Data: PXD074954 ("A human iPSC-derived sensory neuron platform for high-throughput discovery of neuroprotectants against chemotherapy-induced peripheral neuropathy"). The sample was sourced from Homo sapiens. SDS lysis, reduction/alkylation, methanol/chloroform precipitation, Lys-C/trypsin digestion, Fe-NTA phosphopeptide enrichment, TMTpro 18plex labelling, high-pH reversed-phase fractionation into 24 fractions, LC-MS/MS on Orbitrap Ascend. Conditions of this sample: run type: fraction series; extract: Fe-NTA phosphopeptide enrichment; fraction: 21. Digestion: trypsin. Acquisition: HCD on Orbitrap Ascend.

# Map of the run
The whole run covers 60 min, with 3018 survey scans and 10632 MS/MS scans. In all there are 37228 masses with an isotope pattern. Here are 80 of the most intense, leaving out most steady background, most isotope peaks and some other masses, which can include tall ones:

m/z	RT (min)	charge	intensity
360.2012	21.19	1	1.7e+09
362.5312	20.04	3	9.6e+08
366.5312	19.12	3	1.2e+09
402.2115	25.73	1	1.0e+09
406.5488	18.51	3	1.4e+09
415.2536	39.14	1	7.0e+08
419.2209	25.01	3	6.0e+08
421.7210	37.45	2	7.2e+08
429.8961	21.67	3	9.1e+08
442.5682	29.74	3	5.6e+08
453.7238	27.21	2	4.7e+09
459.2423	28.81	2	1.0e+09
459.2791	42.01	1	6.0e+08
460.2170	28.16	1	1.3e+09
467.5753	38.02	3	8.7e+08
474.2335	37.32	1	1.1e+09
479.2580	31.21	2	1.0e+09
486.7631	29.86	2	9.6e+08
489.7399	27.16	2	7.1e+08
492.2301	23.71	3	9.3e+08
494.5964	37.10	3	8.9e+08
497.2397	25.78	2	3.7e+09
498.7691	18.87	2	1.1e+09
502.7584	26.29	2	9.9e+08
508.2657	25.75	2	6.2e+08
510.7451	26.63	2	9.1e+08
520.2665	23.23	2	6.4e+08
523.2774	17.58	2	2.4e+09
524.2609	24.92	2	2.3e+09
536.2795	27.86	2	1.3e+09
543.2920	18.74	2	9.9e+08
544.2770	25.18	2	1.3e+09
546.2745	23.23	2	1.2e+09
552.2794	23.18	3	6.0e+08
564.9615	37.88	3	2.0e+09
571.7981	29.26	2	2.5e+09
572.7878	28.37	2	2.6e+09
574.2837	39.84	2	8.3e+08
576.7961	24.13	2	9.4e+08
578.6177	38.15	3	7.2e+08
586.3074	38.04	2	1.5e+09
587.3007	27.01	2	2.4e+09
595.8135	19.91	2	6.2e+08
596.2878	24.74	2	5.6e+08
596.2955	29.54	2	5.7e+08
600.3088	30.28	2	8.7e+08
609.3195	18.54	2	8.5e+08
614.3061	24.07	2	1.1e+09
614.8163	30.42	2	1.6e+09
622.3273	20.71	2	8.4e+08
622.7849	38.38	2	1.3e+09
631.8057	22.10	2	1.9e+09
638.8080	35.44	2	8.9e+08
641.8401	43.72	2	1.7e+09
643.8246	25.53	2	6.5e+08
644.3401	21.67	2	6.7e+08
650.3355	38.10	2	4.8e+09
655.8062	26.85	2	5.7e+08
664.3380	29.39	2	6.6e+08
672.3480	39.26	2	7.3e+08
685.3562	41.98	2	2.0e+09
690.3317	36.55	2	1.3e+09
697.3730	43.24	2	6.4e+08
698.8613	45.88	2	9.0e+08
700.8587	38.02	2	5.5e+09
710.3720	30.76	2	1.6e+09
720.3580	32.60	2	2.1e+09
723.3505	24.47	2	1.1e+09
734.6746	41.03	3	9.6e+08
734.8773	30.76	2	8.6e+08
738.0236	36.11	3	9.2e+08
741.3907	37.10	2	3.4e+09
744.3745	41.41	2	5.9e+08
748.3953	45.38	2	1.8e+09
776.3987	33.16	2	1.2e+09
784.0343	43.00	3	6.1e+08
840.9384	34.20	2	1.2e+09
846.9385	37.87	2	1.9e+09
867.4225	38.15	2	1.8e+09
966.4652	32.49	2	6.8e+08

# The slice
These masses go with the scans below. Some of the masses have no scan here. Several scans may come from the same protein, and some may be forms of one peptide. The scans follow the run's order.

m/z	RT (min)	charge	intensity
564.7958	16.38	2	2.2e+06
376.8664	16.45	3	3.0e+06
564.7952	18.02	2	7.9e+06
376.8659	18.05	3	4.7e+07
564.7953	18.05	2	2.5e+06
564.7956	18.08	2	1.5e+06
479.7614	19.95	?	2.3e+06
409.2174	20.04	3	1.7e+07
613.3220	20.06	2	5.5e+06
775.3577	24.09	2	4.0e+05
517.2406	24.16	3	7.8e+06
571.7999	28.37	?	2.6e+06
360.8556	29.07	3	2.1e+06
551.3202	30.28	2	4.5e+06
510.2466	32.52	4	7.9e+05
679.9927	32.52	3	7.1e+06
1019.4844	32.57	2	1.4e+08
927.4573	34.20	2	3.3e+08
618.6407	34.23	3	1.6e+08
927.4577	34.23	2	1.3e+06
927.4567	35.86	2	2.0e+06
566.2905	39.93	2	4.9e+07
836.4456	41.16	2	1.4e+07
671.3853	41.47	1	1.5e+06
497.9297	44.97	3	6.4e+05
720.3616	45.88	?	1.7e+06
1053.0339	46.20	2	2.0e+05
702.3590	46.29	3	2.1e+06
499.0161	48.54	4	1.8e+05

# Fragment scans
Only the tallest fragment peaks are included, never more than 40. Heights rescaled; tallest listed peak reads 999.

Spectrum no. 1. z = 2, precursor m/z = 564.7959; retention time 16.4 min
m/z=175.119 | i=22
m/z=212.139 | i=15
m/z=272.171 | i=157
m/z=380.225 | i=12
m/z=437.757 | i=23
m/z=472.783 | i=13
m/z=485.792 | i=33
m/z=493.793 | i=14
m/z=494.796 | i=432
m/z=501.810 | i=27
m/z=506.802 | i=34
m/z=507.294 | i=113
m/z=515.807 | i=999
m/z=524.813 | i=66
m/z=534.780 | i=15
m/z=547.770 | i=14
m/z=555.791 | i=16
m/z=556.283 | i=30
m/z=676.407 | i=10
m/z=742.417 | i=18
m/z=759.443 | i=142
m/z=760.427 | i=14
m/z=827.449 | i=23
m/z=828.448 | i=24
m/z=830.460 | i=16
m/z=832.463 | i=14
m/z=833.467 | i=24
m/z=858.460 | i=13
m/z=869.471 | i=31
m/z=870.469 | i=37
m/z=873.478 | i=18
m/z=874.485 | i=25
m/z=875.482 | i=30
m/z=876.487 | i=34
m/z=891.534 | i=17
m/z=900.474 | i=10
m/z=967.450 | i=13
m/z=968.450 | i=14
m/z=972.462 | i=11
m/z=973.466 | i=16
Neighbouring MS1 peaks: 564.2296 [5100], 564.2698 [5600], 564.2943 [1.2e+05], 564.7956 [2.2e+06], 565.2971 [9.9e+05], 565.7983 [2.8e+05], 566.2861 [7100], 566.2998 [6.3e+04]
Annotated peaks: y1 175.119, y2 272.171, b4 676.407, b5-H3PO4 759.443, b5-H3PO4++ 380.225, parent-H3PO4++ 515.807, parent-H2O++ 555.791, parent-NH3++ 556.283
Assignment: [TMTpro]-GSART[Phospho]PR, 0.95
From: Isoform LCRMP-1 of Dihydropyrimidinase-related protein 1 (CRMP1, Q14194-2)

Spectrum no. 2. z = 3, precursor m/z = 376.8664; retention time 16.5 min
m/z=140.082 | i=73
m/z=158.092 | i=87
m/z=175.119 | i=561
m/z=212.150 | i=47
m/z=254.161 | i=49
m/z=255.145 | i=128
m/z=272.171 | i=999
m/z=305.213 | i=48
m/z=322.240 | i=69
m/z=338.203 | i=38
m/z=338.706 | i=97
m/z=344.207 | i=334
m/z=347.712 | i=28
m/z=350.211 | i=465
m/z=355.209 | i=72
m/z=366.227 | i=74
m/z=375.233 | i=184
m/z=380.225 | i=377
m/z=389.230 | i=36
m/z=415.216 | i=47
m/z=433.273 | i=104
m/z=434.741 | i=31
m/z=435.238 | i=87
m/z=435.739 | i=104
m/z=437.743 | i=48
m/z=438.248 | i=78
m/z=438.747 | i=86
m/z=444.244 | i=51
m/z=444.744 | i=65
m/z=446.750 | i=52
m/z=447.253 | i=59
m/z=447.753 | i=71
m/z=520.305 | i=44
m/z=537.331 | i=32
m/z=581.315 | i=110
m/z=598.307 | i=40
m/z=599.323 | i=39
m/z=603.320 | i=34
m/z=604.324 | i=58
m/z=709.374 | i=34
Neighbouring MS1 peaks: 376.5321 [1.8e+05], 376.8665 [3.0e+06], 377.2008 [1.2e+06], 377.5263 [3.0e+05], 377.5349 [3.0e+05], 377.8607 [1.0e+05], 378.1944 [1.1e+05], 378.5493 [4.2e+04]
Annotated peaks: y1 175.119, y2 272.171, b3 520.305, b4++ 338.706, y1-NH3 158.092, y2-H2O 254.161, y2-NH3 255.145, y3-H3PO4 355.209, b5-H3PO4++ 380.225, parent-H3PO4+++ 344.207, tag ion 305.213
Assignment: [TMTpro]-GSART[Phospho]PR, 0.98
From: Isoform LCRMP-1 of Dihydropyrimidinase-related protein 1 (CRMP1, Q14194-2)

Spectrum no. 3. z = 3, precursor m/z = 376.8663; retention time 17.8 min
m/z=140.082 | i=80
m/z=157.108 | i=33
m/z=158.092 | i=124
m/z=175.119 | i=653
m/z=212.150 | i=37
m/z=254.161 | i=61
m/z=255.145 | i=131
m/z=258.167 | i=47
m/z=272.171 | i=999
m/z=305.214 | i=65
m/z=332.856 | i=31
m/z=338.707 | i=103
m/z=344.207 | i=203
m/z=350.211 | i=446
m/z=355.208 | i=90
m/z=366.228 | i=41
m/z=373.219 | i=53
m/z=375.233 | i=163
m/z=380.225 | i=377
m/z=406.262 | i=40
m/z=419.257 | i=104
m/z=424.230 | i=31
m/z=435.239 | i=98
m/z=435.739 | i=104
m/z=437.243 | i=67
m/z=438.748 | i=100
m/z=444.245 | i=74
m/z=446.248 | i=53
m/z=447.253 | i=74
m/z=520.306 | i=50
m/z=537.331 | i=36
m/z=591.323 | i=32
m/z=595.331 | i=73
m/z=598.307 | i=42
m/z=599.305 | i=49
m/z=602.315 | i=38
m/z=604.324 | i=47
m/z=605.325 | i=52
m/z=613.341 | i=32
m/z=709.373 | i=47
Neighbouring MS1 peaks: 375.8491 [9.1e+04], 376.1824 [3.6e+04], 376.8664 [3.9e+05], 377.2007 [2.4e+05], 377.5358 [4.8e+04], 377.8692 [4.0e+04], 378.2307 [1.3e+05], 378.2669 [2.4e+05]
Same precursor as scan 2. Shared peaks include scan 2's b3, b4++, y1 and y2.
Annotated peaks: y1 175.119, y2 272.171, b3 520.306, b4++ 338.707, y1-H2O 157.108, y1-NH3 158.092, y2-H2O 254.161, y2-NH3 255.145, y3-H3PO4 355.208, b5-H3PO4++ 380.225, parent-H3PO4+++ 344.207, tag ion 305.214
Assignment: [TMTpro]-GSART[Phospho]PR, 0.98
From: Isoform LCRMP-1 of Dihydropyrimidinase-related protein 1 (CRMP1, Q14194-2)

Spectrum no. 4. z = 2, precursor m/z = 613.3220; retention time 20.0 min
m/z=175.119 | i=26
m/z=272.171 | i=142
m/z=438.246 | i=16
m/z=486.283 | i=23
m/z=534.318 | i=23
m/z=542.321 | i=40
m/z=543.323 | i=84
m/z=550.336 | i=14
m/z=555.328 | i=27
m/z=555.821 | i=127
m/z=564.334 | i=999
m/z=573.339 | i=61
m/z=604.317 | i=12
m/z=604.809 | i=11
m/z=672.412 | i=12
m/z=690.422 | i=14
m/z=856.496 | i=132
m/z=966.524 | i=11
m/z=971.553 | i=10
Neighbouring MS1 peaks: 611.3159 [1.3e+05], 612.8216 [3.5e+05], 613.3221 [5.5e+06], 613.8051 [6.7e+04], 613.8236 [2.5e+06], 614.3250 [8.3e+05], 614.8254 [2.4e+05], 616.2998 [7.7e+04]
Annotated peaks: y1 175.119, y2 272.171, b3 690.422, y4-H3PO4 438.246, b3-H2O 672.412, b5-H3PO4 856.496, parent-H3PO4++ 564.334, parent-H2O++ 604.317, parent-NH3++ 604.809
Assignment: [TMTpro]-RQTPS[Phospho]PR, 0.99
From: Genetic suppressor element 1 (GSE1, Q14687)

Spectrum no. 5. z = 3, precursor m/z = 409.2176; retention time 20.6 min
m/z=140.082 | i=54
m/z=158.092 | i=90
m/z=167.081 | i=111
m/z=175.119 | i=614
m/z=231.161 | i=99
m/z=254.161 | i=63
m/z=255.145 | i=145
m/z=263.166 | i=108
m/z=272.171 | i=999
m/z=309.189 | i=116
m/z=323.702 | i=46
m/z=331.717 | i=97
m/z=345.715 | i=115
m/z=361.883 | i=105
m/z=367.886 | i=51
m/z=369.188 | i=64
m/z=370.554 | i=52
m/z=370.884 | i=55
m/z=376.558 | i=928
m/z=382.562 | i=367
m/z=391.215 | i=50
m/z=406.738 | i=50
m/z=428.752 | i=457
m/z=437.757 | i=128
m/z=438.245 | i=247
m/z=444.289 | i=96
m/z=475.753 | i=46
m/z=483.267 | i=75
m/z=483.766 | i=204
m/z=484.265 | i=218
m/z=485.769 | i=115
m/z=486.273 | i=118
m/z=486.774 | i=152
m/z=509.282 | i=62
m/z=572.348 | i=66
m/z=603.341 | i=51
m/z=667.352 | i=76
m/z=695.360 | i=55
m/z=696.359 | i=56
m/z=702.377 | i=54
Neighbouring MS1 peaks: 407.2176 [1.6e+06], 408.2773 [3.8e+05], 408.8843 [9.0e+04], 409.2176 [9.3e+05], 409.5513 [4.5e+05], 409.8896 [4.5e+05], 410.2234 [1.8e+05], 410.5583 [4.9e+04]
Annotated peaks: y1 175.119, y2 272.171, b1++ 231.161, b3++ 345.715, y1-NH3 158.092, y2-H2O 254.161, y2-NH3 255.145, y4-H3PO4 438.245, y6-H3PO4 667.352, b2-NH3 572.348, b5-H3PO4++ 428.752, parent-H3PO4+++ 376.558
Assignment: [TMTpro]-RQTPS[Phospho]PR, 0.99
From: Genetic suppressor element 1 (GSE1, Q14687)

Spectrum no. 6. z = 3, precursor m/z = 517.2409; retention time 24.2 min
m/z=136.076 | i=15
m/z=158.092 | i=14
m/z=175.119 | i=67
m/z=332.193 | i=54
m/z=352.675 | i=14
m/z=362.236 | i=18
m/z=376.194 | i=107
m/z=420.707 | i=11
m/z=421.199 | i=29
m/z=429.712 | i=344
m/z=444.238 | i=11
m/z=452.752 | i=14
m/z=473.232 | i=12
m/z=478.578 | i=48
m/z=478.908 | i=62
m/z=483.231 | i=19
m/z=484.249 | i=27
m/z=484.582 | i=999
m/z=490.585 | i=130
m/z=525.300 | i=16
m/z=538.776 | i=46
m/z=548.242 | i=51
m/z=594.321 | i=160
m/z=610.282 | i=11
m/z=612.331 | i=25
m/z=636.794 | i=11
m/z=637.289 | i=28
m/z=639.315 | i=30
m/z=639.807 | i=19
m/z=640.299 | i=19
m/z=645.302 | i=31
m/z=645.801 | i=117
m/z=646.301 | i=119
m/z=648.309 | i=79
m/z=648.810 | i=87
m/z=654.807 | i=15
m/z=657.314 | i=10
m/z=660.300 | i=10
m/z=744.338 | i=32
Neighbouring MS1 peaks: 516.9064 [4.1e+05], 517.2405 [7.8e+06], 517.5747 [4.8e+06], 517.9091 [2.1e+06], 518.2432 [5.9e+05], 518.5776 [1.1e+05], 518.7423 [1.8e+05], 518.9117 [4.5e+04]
Annotated peaks: y1 175.119, y3 376.194, y5 548.242, y6++ 352.675, y8++ 429.712, b1 362.236, b2 525.300, y1-NH3 158.092, y7-NH3 744.338, y8-H2O++ 420.707, y8-NH3++ 421.199, b3-H3PO4 594.321, b6-H3PO4++ 452.752, b8-H3PO4++ 538.776, b10-H3PO4++ 639.315, parent-H3PO4+++ 484.582, internal PGRGD 483.231, imm Y 136.076
Assignment: [TMTpro]-GYS[Phospho]PGRGDSNR, 0.99
From: Isoform 3 of BCLAF1 and THRAP3 family member 3 (BCLAF3, A2AJT9-3) (or a close relative)

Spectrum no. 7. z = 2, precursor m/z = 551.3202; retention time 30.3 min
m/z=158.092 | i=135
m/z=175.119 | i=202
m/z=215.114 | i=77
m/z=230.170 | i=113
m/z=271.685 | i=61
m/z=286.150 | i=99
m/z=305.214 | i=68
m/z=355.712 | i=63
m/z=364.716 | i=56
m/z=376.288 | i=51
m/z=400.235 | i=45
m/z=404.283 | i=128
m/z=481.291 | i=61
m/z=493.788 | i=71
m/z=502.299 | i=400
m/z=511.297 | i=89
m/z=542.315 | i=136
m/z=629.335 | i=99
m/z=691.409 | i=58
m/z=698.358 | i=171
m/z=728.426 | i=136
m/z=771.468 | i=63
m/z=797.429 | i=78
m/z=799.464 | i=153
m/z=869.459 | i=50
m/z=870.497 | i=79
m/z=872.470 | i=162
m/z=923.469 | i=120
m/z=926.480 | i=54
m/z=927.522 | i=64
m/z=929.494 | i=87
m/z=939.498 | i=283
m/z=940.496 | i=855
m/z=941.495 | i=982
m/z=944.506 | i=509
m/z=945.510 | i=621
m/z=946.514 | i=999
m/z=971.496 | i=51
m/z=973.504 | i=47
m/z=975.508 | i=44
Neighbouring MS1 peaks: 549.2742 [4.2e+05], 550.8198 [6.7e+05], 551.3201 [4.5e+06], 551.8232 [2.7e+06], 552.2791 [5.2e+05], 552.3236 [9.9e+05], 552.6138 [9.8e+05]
Annotated peaks: y1 175.119, y7 629.335, b6 799.464, b7 870.497, b8 927.522, y1-NH3 158.092, y2-NH3 215.114, y3-NH3 286.150, a6 771.468, parent-H2O++ 542.315, tag ion 305.214
Assignment: [TMTpro]-APAPGTAGR, 0.70; alternatively [TMTpro]-QPPTAAGR, 0.15; alternatively something unlisted, 0.15
Another sequence also explains some of the peaks.
From: Protein Shroom1 (SHROOM1, Q2M3G4), if the peptide is right

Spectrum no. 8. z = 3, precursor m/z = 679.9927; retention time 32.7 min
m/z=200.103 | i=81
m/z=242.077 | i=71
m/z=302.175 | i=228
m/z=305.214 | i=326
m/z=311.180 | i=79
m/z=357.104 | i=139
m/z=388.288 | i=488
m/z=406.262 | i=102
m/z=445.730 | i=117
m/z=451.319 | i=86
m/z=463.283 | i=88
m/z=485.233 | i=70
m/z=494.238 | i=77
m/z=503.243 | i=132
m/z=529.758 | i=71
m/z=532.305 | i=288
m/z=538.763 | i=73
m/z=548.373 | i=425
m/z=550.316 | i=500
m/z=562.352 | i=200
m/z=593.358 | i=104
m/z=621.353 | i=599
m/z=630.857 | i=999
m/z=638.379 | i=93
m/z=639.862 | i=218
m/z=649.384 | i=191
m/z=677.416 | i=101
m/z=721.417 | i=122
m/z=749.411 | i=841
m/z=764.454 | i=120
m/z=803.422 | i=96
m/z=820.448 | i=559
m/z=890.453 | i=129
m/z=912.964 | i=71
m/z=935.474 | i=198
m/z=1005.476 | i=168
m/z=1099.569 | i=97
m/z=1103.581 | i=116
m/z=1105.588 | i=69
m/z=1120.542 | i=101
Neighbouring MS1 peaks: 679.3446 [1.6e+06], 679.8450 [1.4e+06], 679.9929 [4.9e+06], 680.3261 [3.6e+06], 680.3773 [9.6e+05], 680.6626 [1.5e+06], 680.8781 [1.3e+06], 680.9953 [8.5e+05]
Annotated peaks: y2 548.373, y3 677.416, y4 764.454, b1 406.262, b2 463.283, b3 550.316, b4 621.353, b5 749.411, b6 820.448, b7 935.474, y8-H3PO4 1120.542, b3-H2O 532.305, b6-NH3 803.422, b13-H3PO4++ 912.964, a4 593.358, a5 721.417, internal AQ 200.103, internal EK[TMTpro] 562.352, internal SEK[TMTpro] 649.384, tag ion 305.214
Assignment: [TMTpro]-TGSAQADGS[Phospho]DSEK[TMTpro]P, 0.95
From: Cadherin EGF LAG seven-pass G-type receptor 1 (CELSR1, Q9NYQ6)

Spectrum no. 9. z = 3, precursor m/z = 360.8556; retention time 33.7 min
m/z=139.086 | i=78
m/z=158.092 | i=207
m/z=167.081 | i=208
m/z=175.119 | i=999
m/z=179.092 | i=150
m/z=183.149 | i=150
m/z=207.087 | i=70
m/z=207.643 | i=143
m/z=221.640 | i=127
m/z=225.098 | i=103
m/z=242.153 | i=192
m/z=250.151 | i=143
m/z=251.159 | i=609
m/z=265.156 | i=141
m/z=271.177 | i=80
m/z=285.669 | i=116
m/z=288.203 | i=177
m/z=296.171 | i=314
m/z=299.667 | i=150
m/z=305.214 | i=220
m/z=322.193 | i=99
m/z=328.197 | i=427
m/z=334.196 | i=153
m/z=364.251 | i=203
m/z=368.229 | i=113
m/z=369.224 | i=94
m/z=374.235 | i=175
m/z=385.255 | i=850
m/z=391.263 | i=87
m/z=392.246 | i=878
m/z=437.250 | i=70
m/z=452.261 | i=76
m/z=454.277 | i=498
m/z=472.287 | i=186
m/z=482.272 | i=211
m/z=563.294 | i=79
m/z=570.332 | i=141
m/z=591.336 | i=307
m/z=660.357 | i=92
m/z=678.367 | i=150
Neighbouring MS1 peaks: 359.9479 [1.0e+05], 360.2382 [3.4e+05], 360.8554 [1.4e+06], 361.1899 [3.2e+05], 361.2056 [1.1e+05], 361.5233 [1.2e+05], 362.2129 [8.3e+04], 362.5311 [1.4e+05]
Annotated peaks: no ion series assigned
Assignment: unassigned

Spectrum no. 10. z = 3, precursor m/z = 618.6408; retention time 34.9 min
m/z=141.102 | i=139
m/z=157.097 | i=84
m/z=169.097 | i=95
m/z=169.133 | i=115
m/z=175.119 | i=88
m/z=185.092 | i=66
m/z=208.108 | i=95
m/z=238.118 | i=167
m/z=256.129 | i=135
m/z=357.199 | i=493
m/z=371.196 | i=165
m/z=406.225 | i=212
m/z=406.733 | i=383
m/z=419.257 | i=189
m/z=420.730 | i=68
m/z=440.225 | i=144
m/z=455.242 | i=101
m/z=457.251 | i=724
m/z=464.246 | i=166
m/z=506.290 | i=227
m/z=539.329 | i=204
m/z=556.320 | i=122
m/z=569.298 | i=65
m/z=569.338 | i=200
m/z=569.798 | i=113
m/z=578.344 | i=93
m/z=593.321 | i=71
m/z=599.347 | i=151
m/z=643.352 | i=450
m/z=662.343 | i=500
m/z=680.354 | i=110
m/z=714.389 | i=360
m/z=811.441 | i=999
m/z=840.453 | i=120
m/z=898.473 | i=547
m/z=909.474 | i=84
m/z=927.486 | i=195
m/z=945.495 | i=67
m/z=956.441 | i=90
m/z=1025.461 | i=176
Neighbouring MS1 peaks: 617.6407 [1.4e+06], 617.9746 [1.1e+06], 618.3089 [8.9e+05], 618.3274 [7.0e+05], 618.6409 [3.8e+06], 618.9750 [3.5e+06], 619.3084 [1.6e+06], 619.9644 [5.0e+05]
Annotated peaks: y1 175.119, y4 457.251, y5 556.320, y6 643.352, y7 714.389, y8 811.441, y8++ 406.225, y9 898.473, b1 419.257, b2 506.290, b3 593.321, b6 956.441, y4-NH3 440.225, b4-H3PO4 662.343, b7-H3PO4 945.495, b7-H2O 1025.461, internal PA-CO 141.102, internal SP-CO 157.097, internal PA 169.097, internal SP 185.092, internal SPA-H2O 238.118, internal SPA 256.129
Assignment: [TMTpro]-NSSS[Phospho]PVSPASVPGQR, 0.95
From: Probable E3 ubiquitin-protein ligase IRF2BPL (IRF2BPL, Q9H1B7)

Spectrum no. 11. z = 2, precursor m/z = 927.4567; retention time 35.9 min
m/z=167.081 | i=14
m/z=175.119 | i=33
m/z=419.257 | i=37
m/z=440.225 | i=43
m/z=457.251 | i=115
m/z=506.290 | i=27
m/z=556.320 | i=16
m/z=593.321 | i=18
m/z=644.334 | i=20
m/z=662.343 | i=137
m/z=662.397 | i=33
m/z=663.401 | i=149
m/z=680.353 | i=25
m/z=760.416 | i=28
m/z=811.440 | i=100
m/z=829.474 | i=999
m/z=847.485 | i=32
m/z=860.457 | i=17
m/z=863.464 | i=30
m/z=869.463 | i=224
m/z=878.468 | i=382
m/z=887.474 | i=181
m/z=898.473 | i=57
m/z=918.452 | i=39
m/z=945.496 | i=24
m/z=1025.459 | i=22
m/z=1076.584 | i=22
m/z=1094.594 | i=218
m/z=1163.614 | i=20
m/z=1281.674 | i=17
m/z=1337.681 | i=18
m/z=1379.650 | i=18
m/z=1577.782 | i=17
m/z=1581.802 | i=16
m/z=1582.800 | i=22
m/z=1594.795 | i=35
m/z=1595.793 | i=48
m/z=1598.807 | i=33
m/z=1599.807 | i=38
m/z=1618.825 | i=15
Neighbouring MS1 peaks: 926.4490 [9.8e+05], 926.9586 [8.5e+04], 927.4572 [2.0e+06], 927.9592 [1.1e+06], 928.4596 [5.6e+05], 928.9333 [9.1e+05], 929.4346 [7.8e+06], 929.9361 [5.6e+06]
Same neutral mass as scan 10, at another charge. Shared peaks include that scan's b1, b2, b3, y1, y4, y5, y8 and y9.
Annotated peaks: y1 175.119, y4 457.251, y5 556.320, y8 811.440, y9 898.473, y11 1094.594, b1 419.257, b2 506.290, b3 593.321, y4-NH3 440.225, y11-H2O 1076.584, y12-H3PO4 1163.614, y14-H3PO4 1337.681, b4-H3PO4 662.343, b7-H3PO4 945.496, b7-H2O 1025.459, b11-H2O 1379.650, parent-H3PO4++ 878.468, parent-H2O++ 918.452
Assignment: [TMTpro]-NSSS[Phospho]PVSPASVPGQR, 0.99
From: Probable E3 ubiquitin-protein ligase IRF2BPL (IRF2BPL, Q9H1B7)

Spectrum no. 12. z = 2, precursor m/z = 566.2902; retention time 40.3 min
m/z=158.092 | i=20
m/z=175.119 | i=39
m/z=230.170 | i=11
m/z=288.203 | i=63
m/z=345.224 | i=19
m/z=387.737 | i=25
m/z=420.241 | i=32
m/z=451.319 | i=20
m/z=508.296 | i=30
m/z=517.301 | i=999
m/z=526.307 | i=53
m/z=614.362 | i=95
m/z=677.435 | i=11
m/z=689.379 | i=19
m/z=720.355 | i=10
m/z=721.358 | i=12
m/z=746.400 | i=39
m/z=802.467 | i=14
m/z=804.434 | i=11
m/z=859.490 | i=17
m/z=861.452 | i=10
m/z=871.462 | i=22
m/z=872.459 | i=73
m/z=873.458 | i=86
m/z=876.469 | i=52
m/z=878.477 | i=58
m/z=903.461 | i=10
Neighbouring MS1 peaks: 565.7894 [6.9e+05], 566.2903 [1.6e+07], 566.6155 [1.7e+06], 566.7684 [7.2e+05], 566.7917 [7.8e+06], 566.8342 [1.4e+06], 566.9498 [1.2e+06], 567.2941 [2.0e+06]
Annotated peaks: y1 175.119, y3 345.224, b1 420.241, y1-NH3 158.092, y6-H3PO4 614.362, b4-H3PO4 689.379, b5-H3PO4 802.467, b6-H3PO4 859.490, parent-H3PO4++ 517.301
Assignment: [TMTpro]-DSLS[Phospho]LGR, 0.40; alternatively [TMTpro]-DS[Phospho]LSLGR, 0.30; alternatively something unlisted, 0.30
Positional isomers that this scan does not fully resolve.
From: C-Jun-amino-terminal kinase-interacting protein 2 (MAPK8IP2, Q13387) (or a close relative), if the peptide is right

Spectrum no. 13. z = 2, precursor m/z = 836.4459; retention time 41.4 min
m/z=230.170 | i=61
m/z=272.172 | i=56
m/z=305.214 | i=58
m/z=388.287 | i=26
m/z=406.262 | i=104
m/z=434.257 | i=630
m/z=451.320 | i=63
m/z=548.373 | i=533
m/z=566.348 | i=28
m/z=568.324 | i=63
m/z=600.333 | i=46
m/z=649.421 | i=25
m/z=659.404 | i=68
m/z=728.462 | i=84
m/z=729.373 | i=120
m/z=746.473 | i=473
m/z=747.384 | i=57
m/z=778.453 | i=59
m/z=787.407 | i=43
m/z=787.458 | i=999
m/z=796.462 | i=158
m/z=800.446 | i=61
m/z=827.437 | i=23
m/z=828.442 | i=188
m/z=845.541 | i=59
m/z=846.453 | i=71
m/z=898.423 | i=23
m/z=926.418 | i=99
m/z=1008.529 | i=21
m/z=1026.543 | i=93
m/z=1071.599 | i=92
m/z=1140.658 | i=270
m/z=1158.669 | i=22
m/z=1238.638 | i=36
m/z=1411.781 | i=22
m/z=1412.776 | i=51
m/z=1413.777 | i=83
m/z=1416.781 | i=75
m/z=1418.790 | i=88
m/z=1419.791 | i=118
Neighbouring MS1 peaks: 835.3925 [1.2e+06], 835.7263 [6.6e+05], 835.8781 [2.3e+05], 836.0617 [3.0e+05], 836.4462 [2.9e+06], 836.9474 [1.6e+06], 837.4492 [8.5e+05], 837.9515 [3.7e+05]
Annotated peaks: y1 451.320, y2 548.373, y3 649.421, y4 746.473, y5 845.541, y8 1238.638, b1 434.257, b5 926.418, y4-H2O 728.462, y8-H3PO4 1140.658, b3-H3PO4 600.333, b4-H3PO4 729.373, b5-H3PO4 828.442, b7-H3PO4 1026.543, a1 406.262, a5 898.423, parent-H3PO4++ 787.458, parent-H2O++ 827.437, tag ion 305.214
Assignment: [TMTpro]-EPS[Phospho]EVPTPK[TMTpro], 0.99
From: High mobility group protein HMG-I/HMG-Y (HMGA1, P17096)

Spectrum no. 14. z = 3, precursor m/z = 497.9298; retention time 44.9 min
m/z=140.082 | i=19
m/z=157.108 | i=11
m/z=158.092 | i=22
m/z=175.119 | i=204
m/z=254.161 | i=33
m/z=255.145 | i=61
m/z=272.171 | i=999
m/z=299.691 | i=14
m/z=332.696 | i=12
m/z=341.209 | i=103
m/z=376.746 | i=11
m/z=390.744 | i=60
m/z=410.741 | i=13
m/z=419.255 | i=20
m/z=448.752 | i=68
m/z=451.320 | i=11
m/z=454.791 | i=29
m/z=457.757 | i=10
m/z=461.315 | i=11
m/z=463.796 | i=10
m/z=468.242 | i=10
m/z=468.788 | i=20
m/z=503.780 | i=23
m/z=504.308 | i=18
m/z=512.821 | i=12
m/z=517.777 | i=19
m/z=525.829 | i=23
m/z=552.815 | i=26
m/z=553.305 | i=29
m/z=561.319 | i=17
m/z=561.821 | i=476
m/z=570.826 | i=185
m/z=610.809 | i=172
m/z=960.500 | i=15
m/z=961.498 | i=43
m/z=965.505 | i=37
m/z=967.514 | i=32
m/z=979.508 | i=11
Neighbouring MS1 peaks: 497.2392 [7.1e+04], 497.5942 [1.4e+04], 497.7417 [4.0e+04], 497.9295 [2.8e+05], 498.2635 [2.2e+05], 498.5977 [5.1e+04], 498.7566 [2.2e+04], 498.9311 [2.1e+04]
Annotated peaks: y1 175.119, y2 272.171, b1 461.315, b2++ 299.691, b5++ 468.242, b6++ 517.777, b8++ 610.809, y1-H2O 157.108, y1-NH3 158.092, y2-H2O 254.161, y2-NH3 255.145, b3-H3PO4++ 341.209, b4-H3PO4++ 390.744, b5-H3PO4++ 419.255, b6-H3PO4++ 468.788, b7-H3PO4++ 504.308, b8-H3PO4++ 561.821
Assignment: [TMTpro]-RHT[Phospho]VGVADPR, 0.99
From: Serine/threonine-protein kinase SIK3 (SIK3, Q9Y2K2)

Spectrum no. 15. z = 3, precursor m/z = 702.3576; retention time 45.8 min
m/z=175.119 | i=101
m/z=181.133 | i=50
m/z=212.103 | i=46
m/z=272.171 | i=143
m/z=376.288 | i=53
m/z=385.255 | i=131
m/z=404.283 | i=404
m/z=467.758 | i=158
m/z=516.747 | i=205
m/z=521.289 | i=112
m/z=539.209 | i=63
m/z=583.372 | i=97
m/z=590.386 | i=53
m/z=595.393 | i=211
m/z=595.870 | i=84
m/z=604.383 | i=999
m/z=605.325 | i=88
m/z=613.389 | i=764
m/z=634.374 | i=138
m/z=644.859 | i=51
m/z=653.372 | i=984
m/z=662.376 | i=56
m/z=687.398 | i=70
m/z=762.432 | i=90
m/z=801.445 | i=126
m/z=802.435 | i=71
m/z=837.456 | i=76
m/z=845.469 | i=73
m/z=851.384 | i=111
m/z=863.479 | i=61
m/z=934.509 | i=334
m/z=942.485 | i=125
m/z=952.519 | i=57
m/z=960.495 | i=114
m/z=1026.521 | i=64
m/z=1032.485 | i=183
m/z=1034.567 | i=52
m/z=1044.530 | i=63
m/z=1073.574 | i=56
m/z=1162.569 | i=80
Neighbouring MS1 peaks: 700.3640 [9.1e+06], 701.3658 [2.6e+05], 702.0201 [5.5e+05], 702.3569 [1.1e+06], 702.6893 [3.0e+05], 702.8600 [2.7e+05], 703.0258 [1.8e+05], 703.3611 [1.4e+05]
Annotated peaks: y1 175.119, y3 385.255, y9 1032.485, y9++ 516.747, b1 404.283, b4 687.398, b7 960.495, b8 1073.574, y8-H3PO4 837.456, y9-H3PO4 934.509, y9-H3PO4++ 467.758, b7-H2O 942.485, a1 376.288
Assignment: [TMTpro]-VPGEDGTLPPTQGS[Phospho]PLR, 0.90; alternatively [TMTpro]-VPGEDGTLPPT[Phospho]QGSPLR, 0.05
Positional isomers that this scan does not fully resolve.
From: Little elongation complex subunit 1 (ICE1, Q9Y2F5)

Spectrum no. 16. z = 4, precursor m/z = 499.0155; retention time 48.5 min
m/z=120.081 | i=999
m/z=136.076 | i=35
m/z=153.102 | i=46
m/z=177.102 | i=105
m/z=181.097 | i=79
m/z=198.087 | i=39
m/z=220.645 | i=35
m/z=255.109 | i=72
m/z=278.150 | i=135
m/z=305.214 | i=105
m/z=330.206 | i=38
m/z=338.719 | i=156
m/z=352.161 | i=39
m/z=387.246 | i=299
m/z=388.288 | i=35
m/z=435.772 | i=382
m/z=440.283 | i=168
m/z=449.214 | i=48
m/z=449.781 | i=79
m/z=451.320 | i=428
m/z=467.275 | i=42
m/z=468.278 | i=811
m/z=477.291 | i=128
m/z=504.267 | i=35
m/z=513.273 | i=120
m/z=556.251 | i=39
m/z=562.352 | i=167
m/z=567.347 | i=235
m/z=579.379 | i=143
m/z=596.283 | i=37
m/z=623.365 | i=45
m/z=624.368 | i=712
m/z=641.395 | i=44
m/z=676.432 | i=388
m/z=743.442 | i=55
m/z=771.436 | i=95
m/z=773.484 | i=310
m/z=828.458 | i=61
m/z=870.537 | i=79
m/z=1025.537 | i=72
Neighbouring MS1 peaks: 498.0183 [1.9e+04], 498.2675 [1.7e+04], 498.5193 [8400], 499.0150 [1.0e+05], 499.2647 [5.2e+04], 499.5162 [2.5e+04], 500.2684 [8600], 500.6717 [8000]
Annotated peaks: y1 451.320, y2 579.379, y3 676.432, y3++ 338.719, y4 773.484, y4++ 387.246, y5 870.537, y5++ 435.772, b1 468.278, b2 567.347, b3 624.368, b4 771.436, b5 828.458, y2-NH3 562.352, y3-NH3++ 330.206, y6-H3PO4++ 477.291, b7-H3PO4 1025.537, a1 440.283, a4 743.442, imm F 120.081, imm Y 136.076, tag ion 305.214
Assignment: [TMTpro]-YVGFGNT[Phospho]PPPQK[TMTpro], 0.99
From: ADP-ribosylation factor GTPase-activating protein 1 (ARFGAP1, Q8N6T3)

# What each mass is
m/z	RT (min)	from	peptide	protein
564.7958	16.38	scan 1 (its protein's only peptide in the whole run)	[TMTpro]-GSART[Phospho]PR	CRMP1 (rests on one peptide)
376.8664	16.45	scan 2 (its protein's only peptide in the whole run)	[TMTpro]-GSART[Phospho]PR	CRMP1 (rests on one peptide)
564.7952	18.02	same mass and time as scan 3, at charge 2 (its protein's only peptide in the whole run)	[TMTpro]-GSART[Phospho]PR	CRMP1 (rests on one peptide)
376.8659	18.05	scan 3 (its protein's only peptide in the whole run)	[TMTpro]-GSART[Phospho]PR	CRMP1 (rests on one peptide)
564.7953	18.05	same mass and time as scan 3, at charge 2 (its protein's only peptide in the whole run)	[TMTpro]-GSART[Phospho]PR	CRMP1 (rests on one peptide)
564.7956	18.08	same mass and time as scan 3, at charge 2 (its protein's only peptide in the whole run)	[TMTpro]-GSART[Phospho]PR	CRMP1 (rests on one peptide)
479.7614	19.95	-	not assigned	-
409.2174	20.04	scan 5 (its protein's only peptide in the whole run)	[TMTpro]-RQTPS[Phospho]PR	GSE1 (rests on one peptide)
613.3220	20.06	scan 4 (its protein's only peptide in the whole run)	[TMTpro]-RQTPS[Phospho]PR	GSE1 (rests on one peptide)
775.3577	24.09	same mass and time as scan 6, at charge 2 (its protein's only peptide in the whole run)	[TMTpro]-GYS[Phospho]PGRGDSNR	BCLAF3 (or a close relative) (rests on one peptide)
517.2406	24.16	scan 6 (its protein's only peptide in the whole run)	[TMTpro]-GYS[Phospho]PGRGDSNR	BCLAF3 (or a close relative) (rests on one peptide)
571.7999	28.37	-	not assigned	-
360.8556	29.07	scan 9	not assigned	-
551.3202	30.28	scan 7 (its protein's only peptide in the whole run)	[TMTpro]-APAPGTAGR (uncertain)	SHROOM1, if the peptide is right (rests on one peptide)
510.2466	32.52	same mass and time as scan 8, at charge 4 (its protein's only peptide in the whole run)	[TMTpro]-TGSAQADGS[Phospho]DSEK[TMTpro]P	CELSR1 (rests on one peptide)
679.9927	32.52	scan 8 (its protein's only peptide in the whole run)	[TMTpro]-TGSAQADGS[Phospho]DSEK[TMTpro]P	CELSR1 (rests on one peptide)
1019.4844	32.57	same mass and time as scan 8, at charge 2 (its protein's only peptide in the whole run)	[TMTpro]-TGSAQADGS[Phospho]DSEK[TMTpro]P	CELSR1 (rests on one peptide)
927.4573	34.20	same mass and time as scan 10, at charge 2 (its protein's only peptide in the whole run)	[TMTpro]-NSSS[Phospho]PVSPASVPGQR	IRF2BPL (rests on one peptide)
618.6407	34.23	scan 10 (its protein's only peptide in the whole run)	[TMTpro]-NSSS[Phospho]PVSPASVPGQR	IRF2BPL (rests on one peptide)
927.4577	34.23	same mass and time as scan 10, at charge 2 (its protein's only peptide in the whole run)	[TMTpro]-NSSS[Phospho]PVSPASVPGQR	IRF2BPL (rests on one peptide)
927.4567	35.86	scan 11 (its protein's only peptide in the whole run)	[TMTpro]-NSSS[Phospho]PVSPASVPGQR	IRF2BPL (rests on one peptide)
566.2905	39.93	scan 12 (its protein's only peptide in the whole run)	[TMTpro]-DSLS[Phospho]LGR (only a guess)	MAPK8IP2 (or a close relative), if the peptide is right (rests on one peptide)
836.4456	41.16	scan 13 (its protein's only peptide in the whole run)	[TMTpro]-EPS[Phospho]EVPTPK[TMTpro]	HMGA1 (rests on one peptide)
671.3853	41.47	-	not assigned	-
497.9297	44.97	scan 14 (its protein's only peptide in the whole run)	[TMTpro]-RHT[Phospho]VGVADPR	SIK3 (rests on one peptide)
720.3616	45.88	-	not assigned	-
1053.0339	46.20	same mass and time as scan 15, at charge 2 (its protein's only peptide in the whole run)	[TMTpro]-VPGEDGTLPPTQGS[Phospho]PLR (site uncertain)	ICE1 (rests on one peptide)
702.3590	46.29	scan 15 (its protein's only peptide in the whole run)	[TMTpro]-VPGEDGTLPPTQGS[Phospho]PLR (site uncertain)	ICE1 (rests on one peptide)
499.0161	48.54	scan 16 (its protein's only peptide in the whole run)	[TMTpro]-YVGFGNT[Phospho]PPPQK[TMTpro]	ARFGAP1 (rests on one peptide)